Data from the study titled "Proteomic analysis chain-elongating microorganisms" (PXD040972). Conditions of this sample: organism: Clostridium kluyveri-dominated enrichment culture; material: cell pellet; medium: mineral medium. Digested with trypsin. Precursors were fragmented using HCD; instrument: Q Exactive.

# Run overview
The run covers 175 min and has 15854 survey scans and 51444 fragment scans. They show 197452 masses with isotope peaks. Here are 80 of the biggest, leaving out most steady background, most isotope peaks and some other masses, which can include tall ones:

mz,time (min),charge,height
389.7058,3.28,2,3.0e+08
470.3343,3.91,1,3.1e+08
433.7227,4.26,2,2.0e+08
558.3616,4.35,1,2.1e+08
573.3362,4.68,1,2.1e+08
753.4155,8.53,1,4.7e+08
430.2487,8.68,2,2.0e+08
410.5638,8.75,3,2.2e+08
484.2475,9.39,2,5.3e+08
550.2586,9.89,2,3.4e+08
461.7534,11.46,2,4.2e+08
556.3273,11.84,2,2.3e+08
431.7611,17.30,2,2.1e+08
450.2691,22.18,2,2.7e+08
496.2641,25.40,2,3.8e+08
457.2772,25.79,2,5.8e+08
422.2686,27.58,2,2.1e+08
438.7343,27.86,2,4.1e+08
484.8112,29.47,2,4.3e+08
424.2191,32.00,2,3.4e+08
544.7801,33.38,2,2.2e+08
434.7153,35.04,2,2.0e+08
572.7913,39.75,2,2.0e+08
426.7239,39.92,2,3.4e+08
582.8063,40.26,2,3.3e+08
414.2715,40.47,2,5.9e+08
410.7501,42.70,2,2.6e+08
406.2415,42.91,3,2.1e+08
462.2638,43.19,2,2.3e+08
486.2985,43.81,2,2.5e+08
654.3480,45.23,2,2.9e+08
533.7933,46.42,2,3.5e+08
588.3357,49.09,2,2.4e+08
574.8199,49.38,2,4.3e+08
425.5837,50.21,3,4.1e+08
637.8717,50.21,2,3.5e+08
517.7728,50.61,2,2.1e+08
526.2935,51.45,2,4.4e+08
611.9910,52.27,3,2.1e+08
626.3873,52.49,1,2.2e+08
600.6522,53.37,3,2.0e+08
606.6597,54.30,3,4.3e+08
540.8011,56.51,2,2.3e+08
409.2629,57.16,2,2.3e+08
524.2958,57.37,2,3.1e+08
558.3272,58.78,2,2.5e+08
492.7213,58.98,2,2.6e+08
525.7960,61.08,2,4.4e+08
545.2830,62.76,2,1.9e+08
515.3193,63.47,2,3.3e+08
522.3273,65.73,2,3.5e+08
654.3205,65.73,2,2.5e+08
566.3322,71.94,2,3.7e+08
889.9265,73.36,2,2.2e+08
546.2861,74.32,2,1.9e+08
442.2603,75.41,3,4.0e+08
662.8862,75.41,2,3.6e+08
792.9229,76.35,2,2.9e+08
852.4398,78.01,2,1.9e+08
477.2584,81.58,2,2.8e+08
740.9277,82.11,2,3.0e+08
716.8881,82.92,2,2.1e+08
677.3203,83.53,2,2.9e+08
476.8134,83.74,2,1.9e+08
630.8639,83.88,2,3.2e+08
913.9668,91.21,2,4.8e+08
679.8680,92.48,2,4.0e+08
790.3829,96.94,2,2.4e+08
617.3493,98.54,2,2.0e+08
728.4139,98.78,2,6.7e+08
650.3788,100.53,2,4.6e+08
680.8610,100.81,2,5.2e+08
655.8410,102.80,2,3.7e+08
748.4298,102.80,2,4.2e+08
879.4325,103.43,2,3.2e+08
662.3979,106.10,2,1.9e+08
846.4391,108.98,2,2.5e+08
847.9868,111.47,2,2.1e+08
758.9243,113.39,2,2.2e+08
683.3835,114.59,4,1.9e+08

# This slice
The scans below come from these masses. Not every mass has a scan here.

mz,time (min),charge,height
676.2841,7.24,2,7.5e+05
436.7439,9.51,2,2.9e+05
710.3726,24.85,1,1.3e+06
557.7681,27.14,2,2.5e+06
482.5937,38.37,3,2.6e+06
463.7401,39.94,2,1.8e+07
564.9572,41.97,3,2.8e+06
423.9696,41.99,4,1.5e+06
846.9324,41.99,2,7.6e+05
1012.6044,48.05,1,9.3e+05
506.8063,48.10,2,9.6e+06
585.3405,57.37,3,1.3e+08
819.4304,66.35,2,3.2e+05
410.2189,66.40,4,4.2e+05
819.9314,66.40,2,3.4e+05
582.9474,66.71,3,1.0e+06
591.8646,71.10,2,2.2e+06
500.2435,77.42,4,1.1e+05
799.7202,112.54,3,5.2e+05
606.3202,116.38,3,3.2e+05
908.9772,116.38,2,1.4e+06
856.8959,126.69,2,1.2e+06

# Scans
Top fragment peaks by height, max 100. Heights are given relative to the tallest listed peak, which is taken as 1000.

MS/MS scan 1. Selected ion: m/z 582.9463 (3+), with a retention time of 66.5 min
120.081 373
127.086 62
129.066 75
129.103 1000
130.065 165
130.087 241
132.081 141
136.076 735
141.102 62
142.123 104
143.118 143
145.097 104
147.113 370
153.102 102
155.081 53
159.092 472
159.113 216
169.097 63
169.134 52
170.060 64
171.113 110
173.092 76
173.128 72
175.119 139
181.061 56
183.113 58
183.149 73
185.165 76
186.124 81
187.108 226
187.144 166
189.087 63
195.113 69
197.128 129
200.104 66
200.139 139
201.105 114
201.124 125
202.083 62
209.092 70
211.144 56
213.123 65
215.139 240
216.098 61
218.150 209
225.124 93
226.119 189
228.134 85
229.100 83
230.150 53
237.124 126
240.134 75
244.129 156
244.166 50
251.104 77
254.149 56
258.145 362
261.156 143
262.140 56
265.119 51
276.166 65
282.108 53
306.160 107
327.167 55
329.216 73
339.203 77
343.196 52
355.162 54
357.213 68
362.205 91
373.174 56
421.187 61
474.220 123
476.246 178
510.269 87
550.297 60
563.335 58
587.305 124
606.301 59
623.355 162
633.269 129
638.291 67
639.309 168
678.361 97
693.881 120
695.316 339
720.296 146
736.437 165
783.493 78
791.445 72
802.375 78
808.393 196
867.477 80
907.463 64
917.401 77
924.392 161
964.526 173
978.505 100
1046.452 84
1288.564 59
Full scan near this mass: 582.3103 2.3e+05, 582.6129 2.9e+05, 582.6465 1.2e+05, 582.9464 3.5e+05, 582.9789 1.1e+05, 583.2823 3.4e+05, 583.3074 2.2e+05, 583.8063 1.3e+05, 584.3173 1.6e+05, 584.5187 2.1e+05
Ions assigned: 147.113 y1 +K, 261.156 y2 +N, 362.205 y3 +T, 476.246 y4 +N, 639.309 y5 +Y, 802.375 y6 +Y, 917.401 y7 +D, 1046.452 y8 +E, 1288.564 y10 +EI, 215.139 b2 +IT, 587.305 b5 +DKE, 129.103 y1-H2O, 130.087 y1-NH3, 244.129 y2-NH3, 173.092 y3-NH3 2+, 197.128 b2-H2O, 187.144 a2, 355.162 internal DKE-H2O, 373.174 internal DKE, 474.220 internal TDKE, 136.076 Imm-Y
Best match: ITDKEIEDYYNTNK as its M+1 isotope [almost certain]

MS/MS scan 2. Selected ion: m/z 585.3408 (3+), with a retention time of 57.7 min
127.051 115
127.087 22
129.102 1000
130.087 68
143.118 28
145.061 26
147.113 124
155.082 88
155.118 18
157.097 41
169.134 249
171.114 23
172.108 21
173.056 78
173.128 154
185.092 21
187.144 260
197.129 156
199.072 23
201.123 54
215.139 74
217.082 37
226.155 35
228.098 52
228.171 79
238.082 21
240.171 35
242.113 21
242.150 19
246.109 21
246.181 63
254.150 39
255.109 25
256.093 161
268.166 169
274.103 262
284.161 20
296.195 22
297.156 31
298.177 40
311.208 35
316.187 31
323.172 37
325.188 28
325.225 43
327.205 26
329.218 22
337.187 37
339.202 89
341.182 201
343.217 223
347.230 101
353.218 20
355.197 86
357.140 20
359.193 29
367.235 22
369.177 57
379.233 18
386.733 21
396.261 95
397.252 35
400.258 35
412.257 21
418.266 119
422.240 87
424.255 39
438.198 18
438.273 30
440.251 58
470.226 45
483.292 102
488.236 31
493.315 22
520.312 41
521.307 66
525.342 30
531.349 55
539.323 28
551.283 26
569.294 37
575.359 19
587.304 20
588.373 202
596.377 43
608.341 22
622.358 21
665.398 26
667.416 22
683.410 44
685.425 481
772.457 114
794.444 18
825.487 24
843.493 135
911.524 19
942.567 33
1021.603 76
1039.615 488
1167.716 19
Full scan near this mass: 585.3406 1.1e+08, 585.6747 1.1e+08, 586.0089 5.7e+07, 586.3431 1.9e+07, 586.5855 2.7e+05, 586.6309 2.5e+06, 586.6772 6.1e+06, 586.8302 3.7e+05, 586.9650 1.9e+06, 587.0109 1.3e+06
Ions assigned: 147.113 y1 +K, 246.181 y2 +V, 347.230 y3 +T, 418.266 y4 +A, 531.349 y5 +I, 588.373 y6 +G, 685.425 y7 +P, 343.217 y7 2+, 772.457 y8 +S, 386.733 y8 2+, 843.493 y9 +A, 942.567 y10 +V, 1039.615 y11 +P, 520.312 y11 2+, 1167.716 y12 +K, 173.056 b2 +GD, 274.103 b3 +T, 488.236 b5 +IT, 587.304 b6 +V, 911.524 b9 +KPV, 129.102 y1-H2O, 130.087 y1-NH3, 228.171 y2-H2O, 329.218 y3-H2O, 400.258 y4-H2O, 201.123 y4-NH3 2+, 667.416 y7-H2O, 825.487 y9-H2O, 1021.603 y11-H2O, 575.359 y12-H2O 2+, 256.093 b3-H2O, 369.177 b4-H2O, 470.226 b5-H2O, 569.294 b6-H2O, 794.444 b8-H2O, 145.061 a2, 246.109 a3, 127.087 internal PG-CO, 143.118 internal VA-CO, 155.082 internal PG, 157.097 internal SP-CO, 169.134 internal PV-CO, 171.114 internal VA, 185.092 internal SP, 187.144 internal TI-CO, 197.129 internal PV, 199.072 internal DT-H2O, 215.139 internal TI, 217.082 internal DT, 226.155 internal KP, 242.113 internal SPG, 242.150 internal GIA, 268.166 internal PVA, 298.177 internal TIT-H2O, 316.187 internal TIT, 325.225 internal VKP, 339.202 internal PGIA, 355.197 internal PVAS, 396.261 internal KPVA, 440.251 internal PGIAT, 539.323 internal PGIATV
Best match: GDTITVKPVASPGIATVK [almost certain]

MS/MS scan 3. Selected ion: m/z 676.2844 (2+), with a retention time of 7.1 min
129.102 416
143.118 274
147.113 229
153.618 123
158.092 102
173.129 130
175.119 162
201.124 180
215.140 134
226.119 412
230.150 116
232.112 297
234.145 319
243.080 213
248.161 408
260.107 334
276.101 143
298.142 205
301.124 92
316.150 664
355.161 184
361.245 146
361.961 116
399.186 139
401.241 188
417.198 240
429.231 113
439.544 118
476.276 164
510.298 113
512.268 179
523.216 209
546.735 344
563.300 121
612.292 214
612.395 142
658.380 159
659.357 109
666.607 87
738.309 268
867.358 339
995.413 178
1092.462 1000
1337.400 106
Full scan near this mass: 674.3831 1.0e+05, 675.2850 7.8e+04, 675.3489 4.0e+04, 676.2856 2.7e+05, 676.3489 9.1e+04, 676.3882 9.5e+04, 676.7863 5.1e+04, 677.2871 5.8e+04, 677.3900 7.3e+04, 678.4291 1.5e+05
Ions assigned: 147.113 y1 +K, 234.145 y2 +S, 523.216 y4 +C[Carbamidomethyl]E, 738.309 y6 +SQ, 867.358 y7 +E, 995.413 y8 +Q, 1092.462 y9 +P, 546.735 y9 2+, 260.107 b2 +VC[Carbamidomethyl], 129.102 y1-H2O, 232.112 a2, 355.161 internal PQE
Best match: VC[Carbamidomethyl]PQESQC[Carbamidomethyl]ESK [almost certain]

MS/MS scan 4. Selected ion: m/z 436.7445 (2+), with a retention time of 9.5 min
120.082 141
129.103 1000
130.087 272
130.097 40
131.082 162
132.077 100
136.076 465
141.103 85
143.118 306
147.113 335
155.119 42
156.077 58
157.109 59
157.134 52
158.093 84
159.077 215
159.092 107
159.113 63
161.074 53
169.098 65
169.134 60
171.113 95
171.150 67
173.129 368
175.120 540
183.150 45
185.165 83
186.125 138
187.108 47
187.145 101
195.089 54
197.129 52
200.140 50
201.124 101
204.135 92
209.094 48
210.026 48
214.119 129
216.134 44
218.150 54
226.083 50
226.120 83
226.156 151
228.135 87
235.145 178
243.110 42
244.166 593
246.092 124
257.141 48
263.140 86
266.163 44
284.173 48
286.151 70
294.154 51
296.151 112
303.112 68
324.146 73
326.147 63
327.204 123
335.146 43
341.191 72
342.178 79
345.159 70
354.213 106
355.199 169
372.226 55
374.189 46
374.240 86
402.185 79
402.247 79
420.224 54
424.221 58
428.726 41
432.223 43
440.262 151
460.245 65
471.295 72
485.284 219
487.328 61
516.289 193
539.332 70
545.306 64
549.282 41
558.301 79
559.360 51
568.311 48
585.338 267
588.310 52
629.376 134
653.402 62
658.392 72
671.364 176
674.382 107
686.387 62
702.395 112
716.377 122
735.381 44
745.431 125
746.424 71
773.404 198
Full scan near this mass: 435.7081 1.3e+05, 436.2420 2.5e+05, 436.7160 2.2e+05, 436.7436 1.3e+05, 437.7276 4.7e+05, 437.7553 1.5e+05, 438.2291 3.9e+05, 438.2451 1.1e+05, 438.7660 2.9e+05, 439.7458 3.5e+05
Ions assigned: 147.113 y1 +K, 244.166 y2 +P, 686.387 y7, 187.108 b2 +VS, 129.103 y1-H2O, 130.087 y1-NH3, 226.156 y2-H2O, 169.098 b2-H2O, 159.113 a2
Best match: VSSGLANPK [about even]

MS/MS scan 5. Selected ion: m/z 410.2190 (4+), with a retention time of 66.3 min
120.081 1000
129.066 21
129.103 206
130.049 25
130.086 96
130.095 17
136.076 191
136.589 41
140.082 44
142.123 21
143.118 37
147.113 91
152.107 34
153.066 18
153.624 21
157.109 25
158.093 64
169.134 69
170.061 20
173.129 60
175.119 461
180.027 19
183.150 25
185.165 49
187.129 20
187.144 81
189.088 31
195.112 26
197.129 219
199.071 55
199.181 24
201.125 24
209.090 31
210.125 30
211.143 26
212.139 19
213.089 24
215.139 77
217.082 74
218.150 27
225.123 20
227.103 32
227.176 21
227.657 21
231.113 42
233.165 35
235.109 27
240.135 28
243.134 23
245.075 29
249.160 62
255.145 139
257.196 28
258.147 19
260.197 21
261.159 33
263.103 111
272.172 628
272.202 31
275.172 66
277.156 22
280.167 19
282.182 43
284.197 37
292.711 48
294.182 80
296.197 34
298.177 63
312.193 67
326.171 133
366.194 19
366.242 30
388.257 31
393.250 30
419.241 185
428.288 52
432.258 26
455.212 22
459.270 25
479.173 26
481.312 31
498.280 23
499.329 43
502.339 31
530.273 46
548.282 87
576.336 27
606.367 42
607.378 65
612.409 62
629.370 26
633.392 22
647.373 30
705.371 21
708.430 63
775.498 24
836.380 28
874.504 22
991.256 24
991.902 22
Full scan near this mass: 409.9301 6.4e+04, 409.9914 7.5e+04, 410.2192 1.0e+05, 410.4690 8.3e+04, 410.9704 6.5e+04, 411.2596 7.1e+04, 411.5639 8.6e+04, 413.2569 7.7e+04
Ions assigned: 175.119 y1 +R, 272.172 y2 +P, 136.589 y2 2+, 419.241 y3 +F, 210.125 y3 2+, 548.282 y4 +E, 257.196 b2 +KK, 129.103 b2 2+, 499.329 b4 +EI, 612.409 b5 +I, 874.504 b7 +FD, 157.109 y1-H2O, 158.093 y1-NH3, 255.145 y2-NH3, 530.273 y4-H2O, 481.312 b4-H2O, 189.088 internal DT-CO, 199.071 internal DT-H2O, 199.181 internal II-CO, 215.139 internal EI-CO, 217.082 internal DT, 225.123 internal EI-H2O, 227.176 internal II, 233.165 internal IF-CO, 235.109 internal FD-CO, 240.135 internal KE-H2O, 243.134 internal EI, 245.075 internal DE, 258.147 internal KE, 261.159 internal IF, 263.103 internal FD, 120.081 Imm-F
Best match: KKEIIFDTDEFPR [almost certain]

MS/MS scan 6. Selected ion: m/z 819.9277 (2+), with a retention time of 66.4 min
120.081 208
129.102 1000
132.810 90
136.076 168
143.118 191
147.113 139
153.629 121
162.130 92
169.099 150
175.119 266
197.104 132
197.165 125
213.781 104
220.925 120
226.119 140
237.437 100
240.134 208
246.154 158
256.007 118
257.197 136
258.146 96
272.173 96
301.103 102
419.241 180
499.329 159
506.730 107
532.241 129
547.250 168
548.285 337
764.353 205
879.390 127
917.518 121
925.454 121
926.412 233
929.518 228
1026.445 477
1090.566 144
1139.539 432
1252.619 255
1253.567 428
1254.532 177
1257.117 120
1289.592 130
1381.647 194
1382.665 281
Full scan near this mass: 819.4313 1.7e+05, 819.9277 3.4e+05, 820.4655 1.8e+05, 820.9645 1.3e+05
Ions assigned: 175.119 y1 +R, 272.173 y2 +P, 419.241 y3 +F, 548.285 y4 +E, 764.353 y6 +TD, 879.390 y7 +D, 1026.445 y8 +F, 1139.539 y9 +I, 1252.619 y10 +I, 1381.647 y11 +E, 257.197 b2 +KK, 499.329 b4 +EI, 1090.566 b9, 120.081 Imm-F
Best match: KKEIIFDTDEFPR as its M+1 isotope [almost certain]

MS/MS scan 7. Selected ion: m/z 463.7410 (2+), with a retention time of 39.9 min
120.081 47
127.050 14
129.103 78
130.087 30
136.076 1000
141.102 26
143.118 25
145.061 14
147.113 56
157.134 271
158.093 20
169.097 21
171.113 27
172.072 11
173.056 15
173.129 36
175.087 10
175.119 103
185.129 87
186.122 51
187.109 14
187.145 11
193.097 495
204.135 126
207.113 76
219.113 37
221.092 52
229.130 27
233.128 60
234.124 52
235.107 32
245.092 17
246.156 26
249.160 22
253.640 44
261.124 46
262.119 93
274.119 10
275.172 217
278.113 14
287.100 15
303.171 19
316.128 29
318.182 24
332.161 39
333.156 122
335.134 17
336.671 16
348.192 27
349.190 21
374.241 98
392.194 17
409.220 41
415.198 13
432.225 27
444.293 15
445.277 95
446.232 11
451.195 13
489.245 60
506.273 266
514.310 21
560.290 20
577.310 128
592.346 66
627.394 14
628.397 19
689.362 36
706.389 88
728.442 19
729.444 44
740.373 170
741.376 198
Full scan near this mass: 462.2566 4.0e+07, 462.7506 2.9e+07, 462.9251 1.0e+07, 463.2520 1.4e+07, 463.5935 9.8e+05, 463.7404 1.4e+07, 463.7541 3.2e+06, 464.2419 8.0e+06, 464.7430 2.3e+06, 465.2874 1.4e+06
Ions assigned: 147.113 y1 +K, 204.135 y2 +G, 275.172 y3 +A, 374.241 y4 +V, 445.277 y5 +A, 592.346 y6 +F, 706.389 y7 +N, 221.092 b2 +GY, 335.134 b3 +N, 129.103 y1-H2O, 130.087 y1-NH3, 186.122 y2-H2O, 187.109 y2-NH3, 689.362 y7-NH3, 193.097 a2, 143.118 internal AV-CO, 171.113 internal AV, 219.113 internal FA, 234.124 internal NF-CO, 262.119 internal NF, 278.113 internal YN, 318.182 internal FAV, 333.156 internal NFA, 432.225 internal NFAV, 120.081 Imm-F, 136.076 Imm-Y
Best match: GYNFAVAGK [almost certain]
Another precursor seems to contribute: ALYAPYAR, charge 2, m/z 462.75; its peaks: 175.119 y1, 185.129 b2, 246.156 y2, 348.192 b3, 409.220 y3, 506.273 y4, 577.310 y5, 740.373 y6

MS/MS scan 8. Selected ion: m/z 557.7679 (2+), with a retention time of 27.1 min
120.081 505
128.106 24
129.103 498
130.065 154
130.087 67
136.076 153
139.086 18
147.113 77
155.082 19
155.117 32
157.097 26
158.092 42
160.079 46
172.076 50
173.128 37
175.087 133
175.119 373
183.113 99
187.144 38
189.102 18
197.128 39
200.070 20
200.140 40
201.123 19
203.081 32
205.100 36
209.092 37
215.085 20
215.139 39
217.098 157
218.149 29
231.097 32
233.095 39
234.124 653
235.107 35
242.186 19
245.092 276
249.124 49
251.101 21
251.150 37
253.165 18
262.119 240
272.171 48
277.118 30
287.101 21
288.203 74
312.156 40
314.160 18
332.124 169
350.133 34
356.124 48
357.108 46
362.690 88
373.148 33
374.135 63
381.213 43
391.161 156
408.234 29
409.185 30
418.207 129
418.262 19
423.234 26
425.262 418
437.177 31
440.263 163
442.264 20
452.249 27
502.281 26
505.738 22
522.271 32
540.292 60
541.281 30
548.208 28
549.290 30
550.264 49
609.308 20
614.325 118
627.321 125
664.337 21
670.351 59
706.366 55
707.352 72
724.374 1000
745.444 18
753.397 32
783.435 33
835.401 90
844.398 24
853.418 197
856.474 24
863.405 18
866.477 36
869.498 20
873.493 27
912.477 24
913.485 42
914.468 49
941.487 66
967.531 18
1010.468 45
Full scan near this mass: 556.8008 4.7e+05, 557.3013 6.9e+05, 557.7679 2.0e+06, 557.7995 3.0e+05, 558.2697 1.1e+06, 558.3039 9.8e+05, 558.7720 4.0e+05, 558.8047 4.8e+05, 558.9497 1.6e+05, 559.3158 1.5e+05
Ions assigned: 175.119 y1 +R, 288.203 y2 +L, 425.262 y3 +H, 540.292 y4 +D, 627.321 y5 +S, 314.160 y5 2+, 724.374 y6 +P, 362.690 y6 2+, 853.418 y7 +E, 262.119 b2 +NF, 391.161 b3 +E, 158.092 y1-NH3, 408.234 y3-NH3, 609.308 y5-H2O, 706.366 y6-H2O, 707.352 y6-NH3, 835.401 y7-H2O, 418.207 y7-H2O 2+, 245.092 b2-NH3, 373.148 b3-H2O, 374.135 b3-NH3, 234.124 a2, 249.124 internal FE-CO, 251.150 internal HL, 277.118 internal FE, 437.177 internal PSDH, 550.264 internal PSDHL, 120.081 Imm-F
Best match: NFEPSDHLR [almost certain]

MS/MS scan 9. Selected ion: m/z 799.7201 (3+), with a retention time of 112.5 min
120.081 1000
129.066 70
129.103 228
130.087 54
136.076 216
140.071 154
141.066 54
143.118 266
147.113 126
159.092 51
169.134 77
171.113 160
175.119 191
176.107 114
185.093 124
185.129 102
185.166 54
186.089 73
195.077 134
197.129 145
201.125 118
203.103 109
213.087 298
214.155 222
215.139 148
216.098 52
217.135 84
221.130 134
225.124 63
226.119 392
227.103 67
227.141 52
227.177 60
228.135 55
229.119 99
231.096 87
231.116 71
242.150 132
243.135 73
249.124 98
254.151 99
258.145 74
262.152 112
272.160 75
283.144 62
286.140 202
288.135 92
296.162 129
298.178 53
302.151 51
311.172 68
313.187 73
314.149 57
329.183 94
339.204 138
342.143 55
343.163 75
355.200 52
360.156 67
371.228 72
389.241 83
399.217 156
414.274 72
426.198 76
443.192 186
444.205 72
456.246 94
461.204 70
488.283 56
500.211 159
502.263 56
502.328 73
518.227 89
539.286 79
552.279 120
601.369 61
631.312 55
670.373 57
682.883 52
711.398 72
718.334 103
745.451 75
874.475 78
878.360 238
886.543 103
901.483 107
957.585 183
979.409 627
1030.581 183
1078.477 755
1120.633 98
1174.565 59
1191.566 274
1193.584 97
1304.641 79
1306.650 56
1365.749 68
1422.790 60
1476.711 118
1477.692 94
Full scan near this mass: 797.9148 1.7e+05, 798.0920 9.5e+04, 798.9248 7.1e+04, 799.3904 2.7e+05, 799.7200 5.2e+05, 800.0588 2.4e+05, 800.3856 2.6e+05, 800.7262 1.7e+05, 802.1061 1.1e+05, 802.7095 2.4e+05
Ions assigned: 175.119 y1 +R, 262.152 y2 +S, 399.217 y3 +H, 718.334 y6 +TSM, 878.360 y7 +C[Carbamidomethyl], 979.409 y8 +T, 1078.477 y9 +V, 1191.566 y10 +I, 1304.641 y11 +L, 1476.711 y13 +GD, 231.096 b2 +ET, 213.087 b2-H2O, 360.156 b3-H2O, 461.204 b4-H2O, 518.227 b5-H2O, 631.312 b6-H2O, 203.103 a2, 228.135 internal GIG, 254.151 internal TGL-H2O, 272.160 internal TGL, 286.140 internal IGD, 329.183 internal GLTG, 343.163 internal GIGD, 120.081 Imm-F
Best match: ETFTGLTGIGDLIVTC[Carbamidomethyl]TSMHSR as its M+1 isotope [almost certain]

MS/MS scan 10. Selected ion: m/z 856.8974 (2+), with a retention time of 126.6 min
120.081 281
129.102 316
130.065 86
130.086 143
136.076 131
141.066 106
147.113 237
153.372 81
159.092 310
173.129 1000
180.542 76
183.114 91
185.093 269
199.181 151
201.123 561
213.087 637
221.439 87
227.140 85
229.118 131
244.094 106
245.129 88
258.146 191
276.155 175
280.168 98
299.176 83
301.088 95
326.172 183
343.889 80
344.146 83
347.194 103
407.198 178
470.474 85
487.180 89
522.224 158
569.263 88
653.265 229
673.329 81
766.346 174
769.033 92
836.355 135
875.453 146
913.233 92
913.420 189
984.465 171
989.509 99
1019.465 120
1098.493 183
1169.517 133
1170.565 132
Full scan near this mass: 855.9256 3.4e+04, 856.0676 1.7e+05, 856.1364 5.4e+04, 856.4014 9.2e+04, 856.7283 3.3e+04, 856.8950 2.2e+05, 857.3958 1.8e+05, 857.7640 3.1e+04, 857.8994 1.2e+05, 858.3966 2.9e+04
Ions assigned: 147.113 y1 +K, 276.155 y2 +E, 407.198 y3 +M, 522.224 y4 +D, 653.265 y5 +M, 766.346 y6 +I, 913.420 y7 +F, 984.465 y8 +A, 1098.493 y9 +N, 1169.517 y10 +A, 201.123 b2 +SI, 129.102 y1-H2O, 130.086 y1-NH3, 258.146 y2-H2O, 183.114 b2-H2O, 173.129 a2, 229.118 internal LD, 344.146 internal LDD, 120.081 Imm-F
Best match: SILDDANAFIMDMEK [almost certain]

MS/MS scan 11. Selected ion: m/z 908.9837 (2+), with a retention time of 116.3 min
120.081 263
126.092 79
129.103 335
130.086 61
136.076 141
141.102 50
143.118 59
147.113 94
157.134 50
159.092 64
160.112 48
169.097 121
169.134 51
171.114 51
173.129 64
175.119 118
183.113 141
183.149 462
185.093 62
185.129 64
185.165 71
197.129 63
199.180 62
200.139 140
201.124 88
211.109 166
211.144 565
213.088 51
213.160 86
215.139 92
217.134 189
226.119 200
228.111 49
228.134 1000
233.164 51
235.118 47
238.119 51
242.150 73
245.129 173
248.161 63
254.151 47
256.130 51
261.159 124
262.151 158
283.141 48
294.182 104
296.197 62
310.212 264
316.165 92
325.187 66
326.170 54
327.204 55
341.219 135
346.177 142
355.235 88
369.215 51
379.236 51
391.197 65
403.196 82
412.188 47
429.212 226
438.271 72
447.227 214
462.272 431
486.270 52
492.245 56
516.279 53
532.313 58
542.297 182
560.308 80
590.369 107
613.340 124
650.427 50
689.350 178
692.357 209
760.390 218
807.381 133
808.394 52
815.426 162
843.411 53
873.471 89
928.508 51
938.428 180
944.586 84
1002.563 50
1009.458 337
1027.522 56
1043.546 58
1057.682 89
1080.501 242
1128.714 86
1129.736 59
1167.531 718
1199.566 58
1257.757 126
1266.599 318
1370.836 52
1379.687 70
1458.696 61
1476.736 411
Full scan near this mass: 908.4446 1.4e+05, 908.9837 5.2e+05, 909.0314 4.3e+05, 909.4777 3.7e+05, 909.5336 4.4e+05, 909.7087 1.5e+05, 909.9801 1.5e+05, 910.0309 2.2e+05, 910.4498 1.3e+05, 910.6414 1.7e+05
Ions assigned: 175.119 y1 +R, 262.151 y2 +S, 391.197 y3 +E, 492.245 y4 +T, 692.357 y6 +TV, 807.381 y7 +D, 938.428 y8 +M, 1009.458 y9 +A, 1080.501 y10 +A, 1167.531 y11 +S, 1266.599 y12 +V, 1379.687 y13 +L, 1476.736 y14 +P, 228.134 b2 +LN, 341.219 b3 +I, 438.271 b4 +P, 650.427 b6 +LV, 245.129 y2-NH3, 211.109 b2-NH3, 200.139 a2, 310.212 internal PLV, 325.187 internal NIP
Best match: LNIPLVSAAMDTVTESR [highly likely]

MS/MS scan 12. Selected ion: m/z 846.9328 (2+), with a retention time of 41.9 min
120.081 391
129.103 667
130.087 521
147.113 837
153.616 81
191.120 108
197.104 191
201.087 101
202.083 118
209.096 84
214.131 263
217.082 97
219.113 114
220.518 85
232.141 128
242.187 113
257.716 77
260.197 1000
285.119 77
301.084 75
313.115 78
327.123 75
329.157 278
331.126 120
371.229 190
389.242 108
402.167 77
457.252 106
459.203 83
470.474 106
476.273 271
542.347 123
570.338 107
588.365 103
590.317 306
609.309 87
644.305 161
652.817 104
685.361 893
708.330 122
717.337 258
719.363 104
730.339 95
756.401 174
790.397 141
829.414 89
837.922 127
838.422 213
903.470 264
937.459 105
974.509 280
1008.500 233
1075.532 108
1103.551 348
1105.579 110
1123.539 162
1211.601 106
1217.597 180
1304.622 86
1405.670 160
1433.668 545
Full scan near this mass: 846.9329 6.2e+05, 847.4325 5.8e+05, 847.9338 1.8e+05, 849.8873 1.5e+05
Ions assigned: 147.113 y1 +K, 260.197 y2 +I, 389.242 y3 +E, 476.273 y4 +S, 590.317 y5 +N, 719.363 y6 +E, 790.397 y7 +A, 937.459 y8 +F, 1008.500 y9 +A, 1123.539 y10 +D, 214.131 b2 +GR, 329.157 b3 +D, 457.252 b4 +K, 570.338 b5 +I, 685.361 b6 +D, 756.401 b7 +A, 903.470 b8 +F, 974.509 b9 +A, 1103.551 b10 +E, 1217.597 b11 +N, 609.309 b11 2+, 1304.622 b12 +S, 652.817 b12 2+, 1433.668 b13 +E, 717.337 b13 2+, 129.103 y1-H2O, 130.087 y1-NH3, 242.187 y2-H2O, 371.229 y3-H2O, 197.104 b2-NH3, 644.305 b12-NH3 2+, 708.330 b13-H2O 2+, 1405.670 a13, 837.922 precursor-H2O 2+, 838.422 precursor-NH3 2+, 191.120 internal AF-CO, 201.087 internal AE, 202.083 internal NS, 217.082 internal SE, 219.113 internal AF, 313.115 internal ENS-H2O, 331.126 internal ENS, 120.081 Imm-F
Best match: GRDKIDAFAENSEIK [almost certain]

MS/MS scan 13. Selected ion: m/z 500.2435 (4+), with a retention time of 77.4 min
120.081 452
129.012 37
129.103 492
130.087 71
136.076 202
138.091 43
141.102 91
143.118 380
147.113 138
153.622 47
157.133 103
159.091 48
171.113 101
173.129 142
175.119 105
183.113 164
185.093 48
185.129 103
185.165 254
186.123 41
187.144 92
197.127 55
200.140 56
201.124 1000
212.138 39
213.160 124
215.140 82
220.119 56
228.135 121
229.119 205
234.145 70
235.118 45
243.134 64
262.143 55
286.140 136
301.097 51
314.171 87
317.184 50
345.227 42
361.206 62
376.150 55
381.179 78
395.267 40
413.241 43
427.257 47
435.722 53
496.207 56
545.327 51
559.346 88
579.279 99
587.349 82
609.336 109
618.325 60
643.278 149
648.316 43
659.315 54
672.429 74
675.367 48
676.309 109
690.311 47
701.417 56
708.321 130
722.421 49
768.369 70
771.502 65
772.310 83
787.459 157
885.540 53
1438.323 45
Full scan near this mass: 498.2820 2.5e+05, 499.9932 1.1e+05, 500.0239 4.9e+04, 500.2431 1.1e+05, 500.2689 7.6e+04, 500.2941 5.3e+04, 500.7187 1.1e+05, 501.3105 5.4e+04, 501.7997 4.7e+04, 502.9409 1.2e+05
Ions assigned: nothing assigned
Best match: none found

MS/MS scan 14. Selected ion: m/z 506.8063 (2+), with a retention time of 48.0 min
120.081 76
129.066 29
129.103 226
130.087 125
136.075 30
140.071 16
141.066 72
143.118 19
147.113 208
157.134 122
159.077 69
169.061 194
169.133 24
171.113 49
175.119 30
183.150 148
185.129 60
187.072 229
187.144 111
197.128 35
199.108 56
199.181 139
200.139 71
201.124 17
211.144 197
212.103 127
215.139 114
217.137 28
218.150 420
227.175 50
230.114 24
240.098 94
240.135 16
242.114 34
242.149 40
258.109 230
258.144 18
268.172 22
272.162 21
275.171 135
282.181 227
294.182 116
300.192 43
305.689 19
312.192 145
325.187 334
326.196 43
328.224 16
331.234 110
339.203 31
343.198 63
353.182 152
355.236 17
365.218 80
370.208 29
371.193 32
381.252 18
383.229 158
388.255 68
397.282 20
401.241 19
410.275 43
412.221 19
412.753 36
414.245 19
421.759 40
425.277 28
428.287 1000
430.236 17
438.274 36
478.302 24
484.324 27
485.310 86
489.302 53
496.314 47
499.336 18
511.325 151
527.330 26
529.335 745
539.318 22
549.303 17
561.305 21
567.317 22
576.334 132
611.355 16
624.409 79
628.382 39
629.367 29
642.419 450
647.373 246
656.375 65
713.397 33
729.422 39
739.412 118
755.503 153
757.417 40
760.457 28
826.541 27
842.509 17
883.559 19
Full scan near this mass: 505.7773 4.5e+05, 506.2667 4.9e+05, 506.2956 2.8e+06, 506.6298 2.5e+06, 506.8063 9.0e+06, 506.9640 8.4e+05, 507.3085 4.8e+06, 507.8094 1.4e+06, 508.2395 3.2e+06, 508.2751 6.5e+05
Ions assigned: 147.113 y1 +K, 218.150 y2 +A, 331.234 y3 +L, 428.287 y4 +P, 529.335 y5 +T, 642.419 y6 +I, 755.503 y7 +L, 826.541 y8 +A, 883.559 y9 +G, 187.072 b2 +EG, 258.109 b3 +A, 371.193 b4 +L, 129.103 y1-H2O, 130.087 y1-NH3, 200.139 y2-H2O, 201.124 y2-NH3, 410.275 y4-H2O, 511.325 y5-H2O, 624.409 y6-H2O, 169.061 b2-H2O, 240.098 b3-H2O, 353.182 b4-H2O, 567.317 b6-H2O, 159.077 a2, 230.114 a3, 343.198 a4, 129.066 internal GA, 157.134 internal AL-CO, 171.113 internal TP-CO, 183.150 internal PL-CO, 185.129 internal AL, 187.144 internal IT-CO, 197.128 internal IT-H2O, 199.108 internal TP, 199.181 internal LI-CO, 211.144 internal PL, 215.139 internal IT, 227.175 internal LI, 242.149 internal GAL, 282.181 internal PLA, 294.182 internal ITP-H2O, 312.192 internal ITP, 328.224 internal LIT, 355.236 internal GALI, 383.229 internal TPLA, 425.277 internal LITP
Best match: EGALITPLAK [almost certain]

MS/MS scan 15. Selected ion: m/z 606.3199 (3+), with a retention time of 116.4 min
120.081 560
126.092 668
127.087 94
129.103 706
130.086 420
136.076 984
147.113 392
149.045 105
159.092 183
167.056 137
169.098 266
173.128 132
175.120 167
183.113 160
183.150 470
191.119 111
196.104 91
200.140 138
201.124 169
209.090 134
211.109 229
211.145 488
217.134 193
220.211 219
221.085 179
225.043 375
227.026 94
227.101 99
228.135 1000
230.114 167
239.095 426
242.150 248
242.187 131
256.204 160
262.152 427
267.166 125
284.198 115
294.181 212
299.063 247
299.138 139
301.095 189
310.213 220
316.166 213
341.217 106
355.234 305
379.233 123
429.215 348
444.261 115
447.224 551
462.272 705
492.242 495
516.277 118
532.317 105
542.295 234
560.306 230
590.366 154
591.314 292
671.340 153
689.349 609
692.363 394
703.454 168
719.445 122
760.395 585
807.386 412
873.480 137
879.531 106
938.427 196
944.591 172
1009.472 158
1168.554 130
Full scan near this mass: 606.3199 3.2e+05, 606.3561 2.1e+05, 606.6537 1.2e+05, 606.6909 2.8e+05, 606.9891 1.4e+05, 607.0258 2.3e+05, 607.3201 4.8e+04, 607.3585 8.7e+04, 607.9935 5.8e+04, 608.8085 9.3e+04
Same neutral mass as scan 11, in a different charge state and at about the same time. The peaks in common include that scan's b3, y1, y2, y4, y6, y7, y8 and y9.
Ions assigned: 175.120 y1 +R, 262.152 y2 +S, 196.104 y3 2+ +E, 492.242 y4 +T, 591.314 y5 +V, 692.363 y6 +T, 807.386 y7 +D, 938.427 y8 +M, 1009.472 y9 +A, 228.135 b2 +LN, 341.217 b3 +I, 879.531 b9, 211.109 b2-NH3, 719.445 b7-H2O, 200.140 a2, 230.114 internal SAA, 310.213 internal PLV
Best match: LNIPLVSAAMDTVTESR [almost certain]

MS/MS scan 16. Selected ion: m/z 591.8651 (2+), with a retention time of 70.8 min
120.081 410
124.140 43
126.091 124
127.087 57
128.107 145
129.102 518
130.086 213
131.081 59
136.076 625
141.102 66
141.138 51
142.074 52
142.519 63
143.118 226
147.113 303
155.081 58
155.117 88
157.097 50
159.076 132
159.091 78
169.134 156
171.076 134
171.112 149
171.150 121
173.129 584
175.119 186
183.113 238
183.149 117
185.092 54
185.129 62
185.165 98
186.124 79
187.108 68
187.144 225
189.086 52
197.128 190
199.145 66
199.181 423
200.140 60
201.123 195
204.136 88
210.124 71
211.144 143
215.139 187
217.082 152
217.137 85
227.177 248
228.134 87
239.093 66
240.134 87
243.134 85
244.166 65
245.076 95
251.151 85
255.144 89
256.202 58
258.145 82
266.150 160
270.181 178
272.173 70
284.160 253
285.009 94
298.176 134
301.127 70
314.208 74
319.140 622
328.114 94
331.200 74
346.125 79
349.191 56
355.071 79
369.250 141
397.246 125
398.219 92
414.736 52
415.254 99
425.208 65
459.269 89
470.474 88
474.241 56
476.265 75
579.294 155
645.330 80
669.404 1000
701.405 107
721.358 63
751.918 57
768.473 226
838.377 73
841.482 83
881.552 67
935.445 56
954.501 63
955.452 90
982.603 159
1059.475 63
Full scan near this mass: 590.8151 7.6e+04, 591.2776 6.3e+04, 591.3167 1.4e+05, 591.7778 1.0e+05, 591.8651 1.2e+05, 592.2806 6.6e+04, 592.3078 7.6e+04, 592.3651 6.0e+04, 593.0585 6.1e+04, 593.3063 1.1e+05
Ions assigned: 175.119 y1 +R, 459.269 y4 +IGN, 669.404 y6 +PI, 768.473 y7 +V, 881.552 y8 +I, 982.603 y9 +T, 201.123 b2 +VT, 415.254 b4 +TI, 183.113 b2-H2O, 284.160 b3-H2O, 397.246 b4-H2O, 173.129 a2, 314.208 internal TIV
Best match: VTTIVPIIGNR [highly likely]

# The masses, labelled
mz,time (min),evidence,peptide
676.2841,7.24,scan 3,VC[Carbamidomethyl]PQESQC[Carbamidomethyl]ESK
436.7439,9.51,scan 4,VSSGLANPK (uncertain)
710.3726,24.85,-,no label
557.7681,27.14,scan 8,NFEPSDHLR
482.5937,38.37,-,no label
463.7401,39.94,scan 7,GYNFAVAGK
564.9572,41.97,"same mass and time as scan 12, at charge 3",GRDKIDAFAENSEIK
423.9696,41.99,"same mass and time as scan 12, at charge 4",GRDKIDAFAENSEIK
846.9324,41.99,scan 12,GRDKIDAFAENSEIK
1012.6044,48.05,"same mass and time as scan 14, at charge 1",EGALITPLAK
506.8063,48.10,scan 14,EGALITPLAK
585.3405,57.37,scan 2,GDTITVKPVASPGIATVK
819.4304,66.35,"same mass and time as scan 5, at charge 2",KKEIIFDTDEFPR
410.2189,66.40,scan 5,KKEIIFDTDEFPR
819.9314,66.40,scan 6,KKEIIFDTDEFPR as its M+1 isotope
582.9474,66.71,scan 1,ITDKEIEDYYNTNK as its M+1 isotope
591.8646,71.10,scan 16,VTTIVPIIGNR
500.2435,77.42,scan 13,no label
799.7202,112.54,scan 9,ETFTGLTGIGDLIVTC[Carbamidomethyl]TSMHSR as its M+1 isotope
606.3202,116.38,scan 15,LNIPLVSAAMDTVTESR
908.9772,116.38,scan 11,LNIPLVSAAMDTVTESR
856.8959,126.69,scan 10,SILDDANAFIMDMEK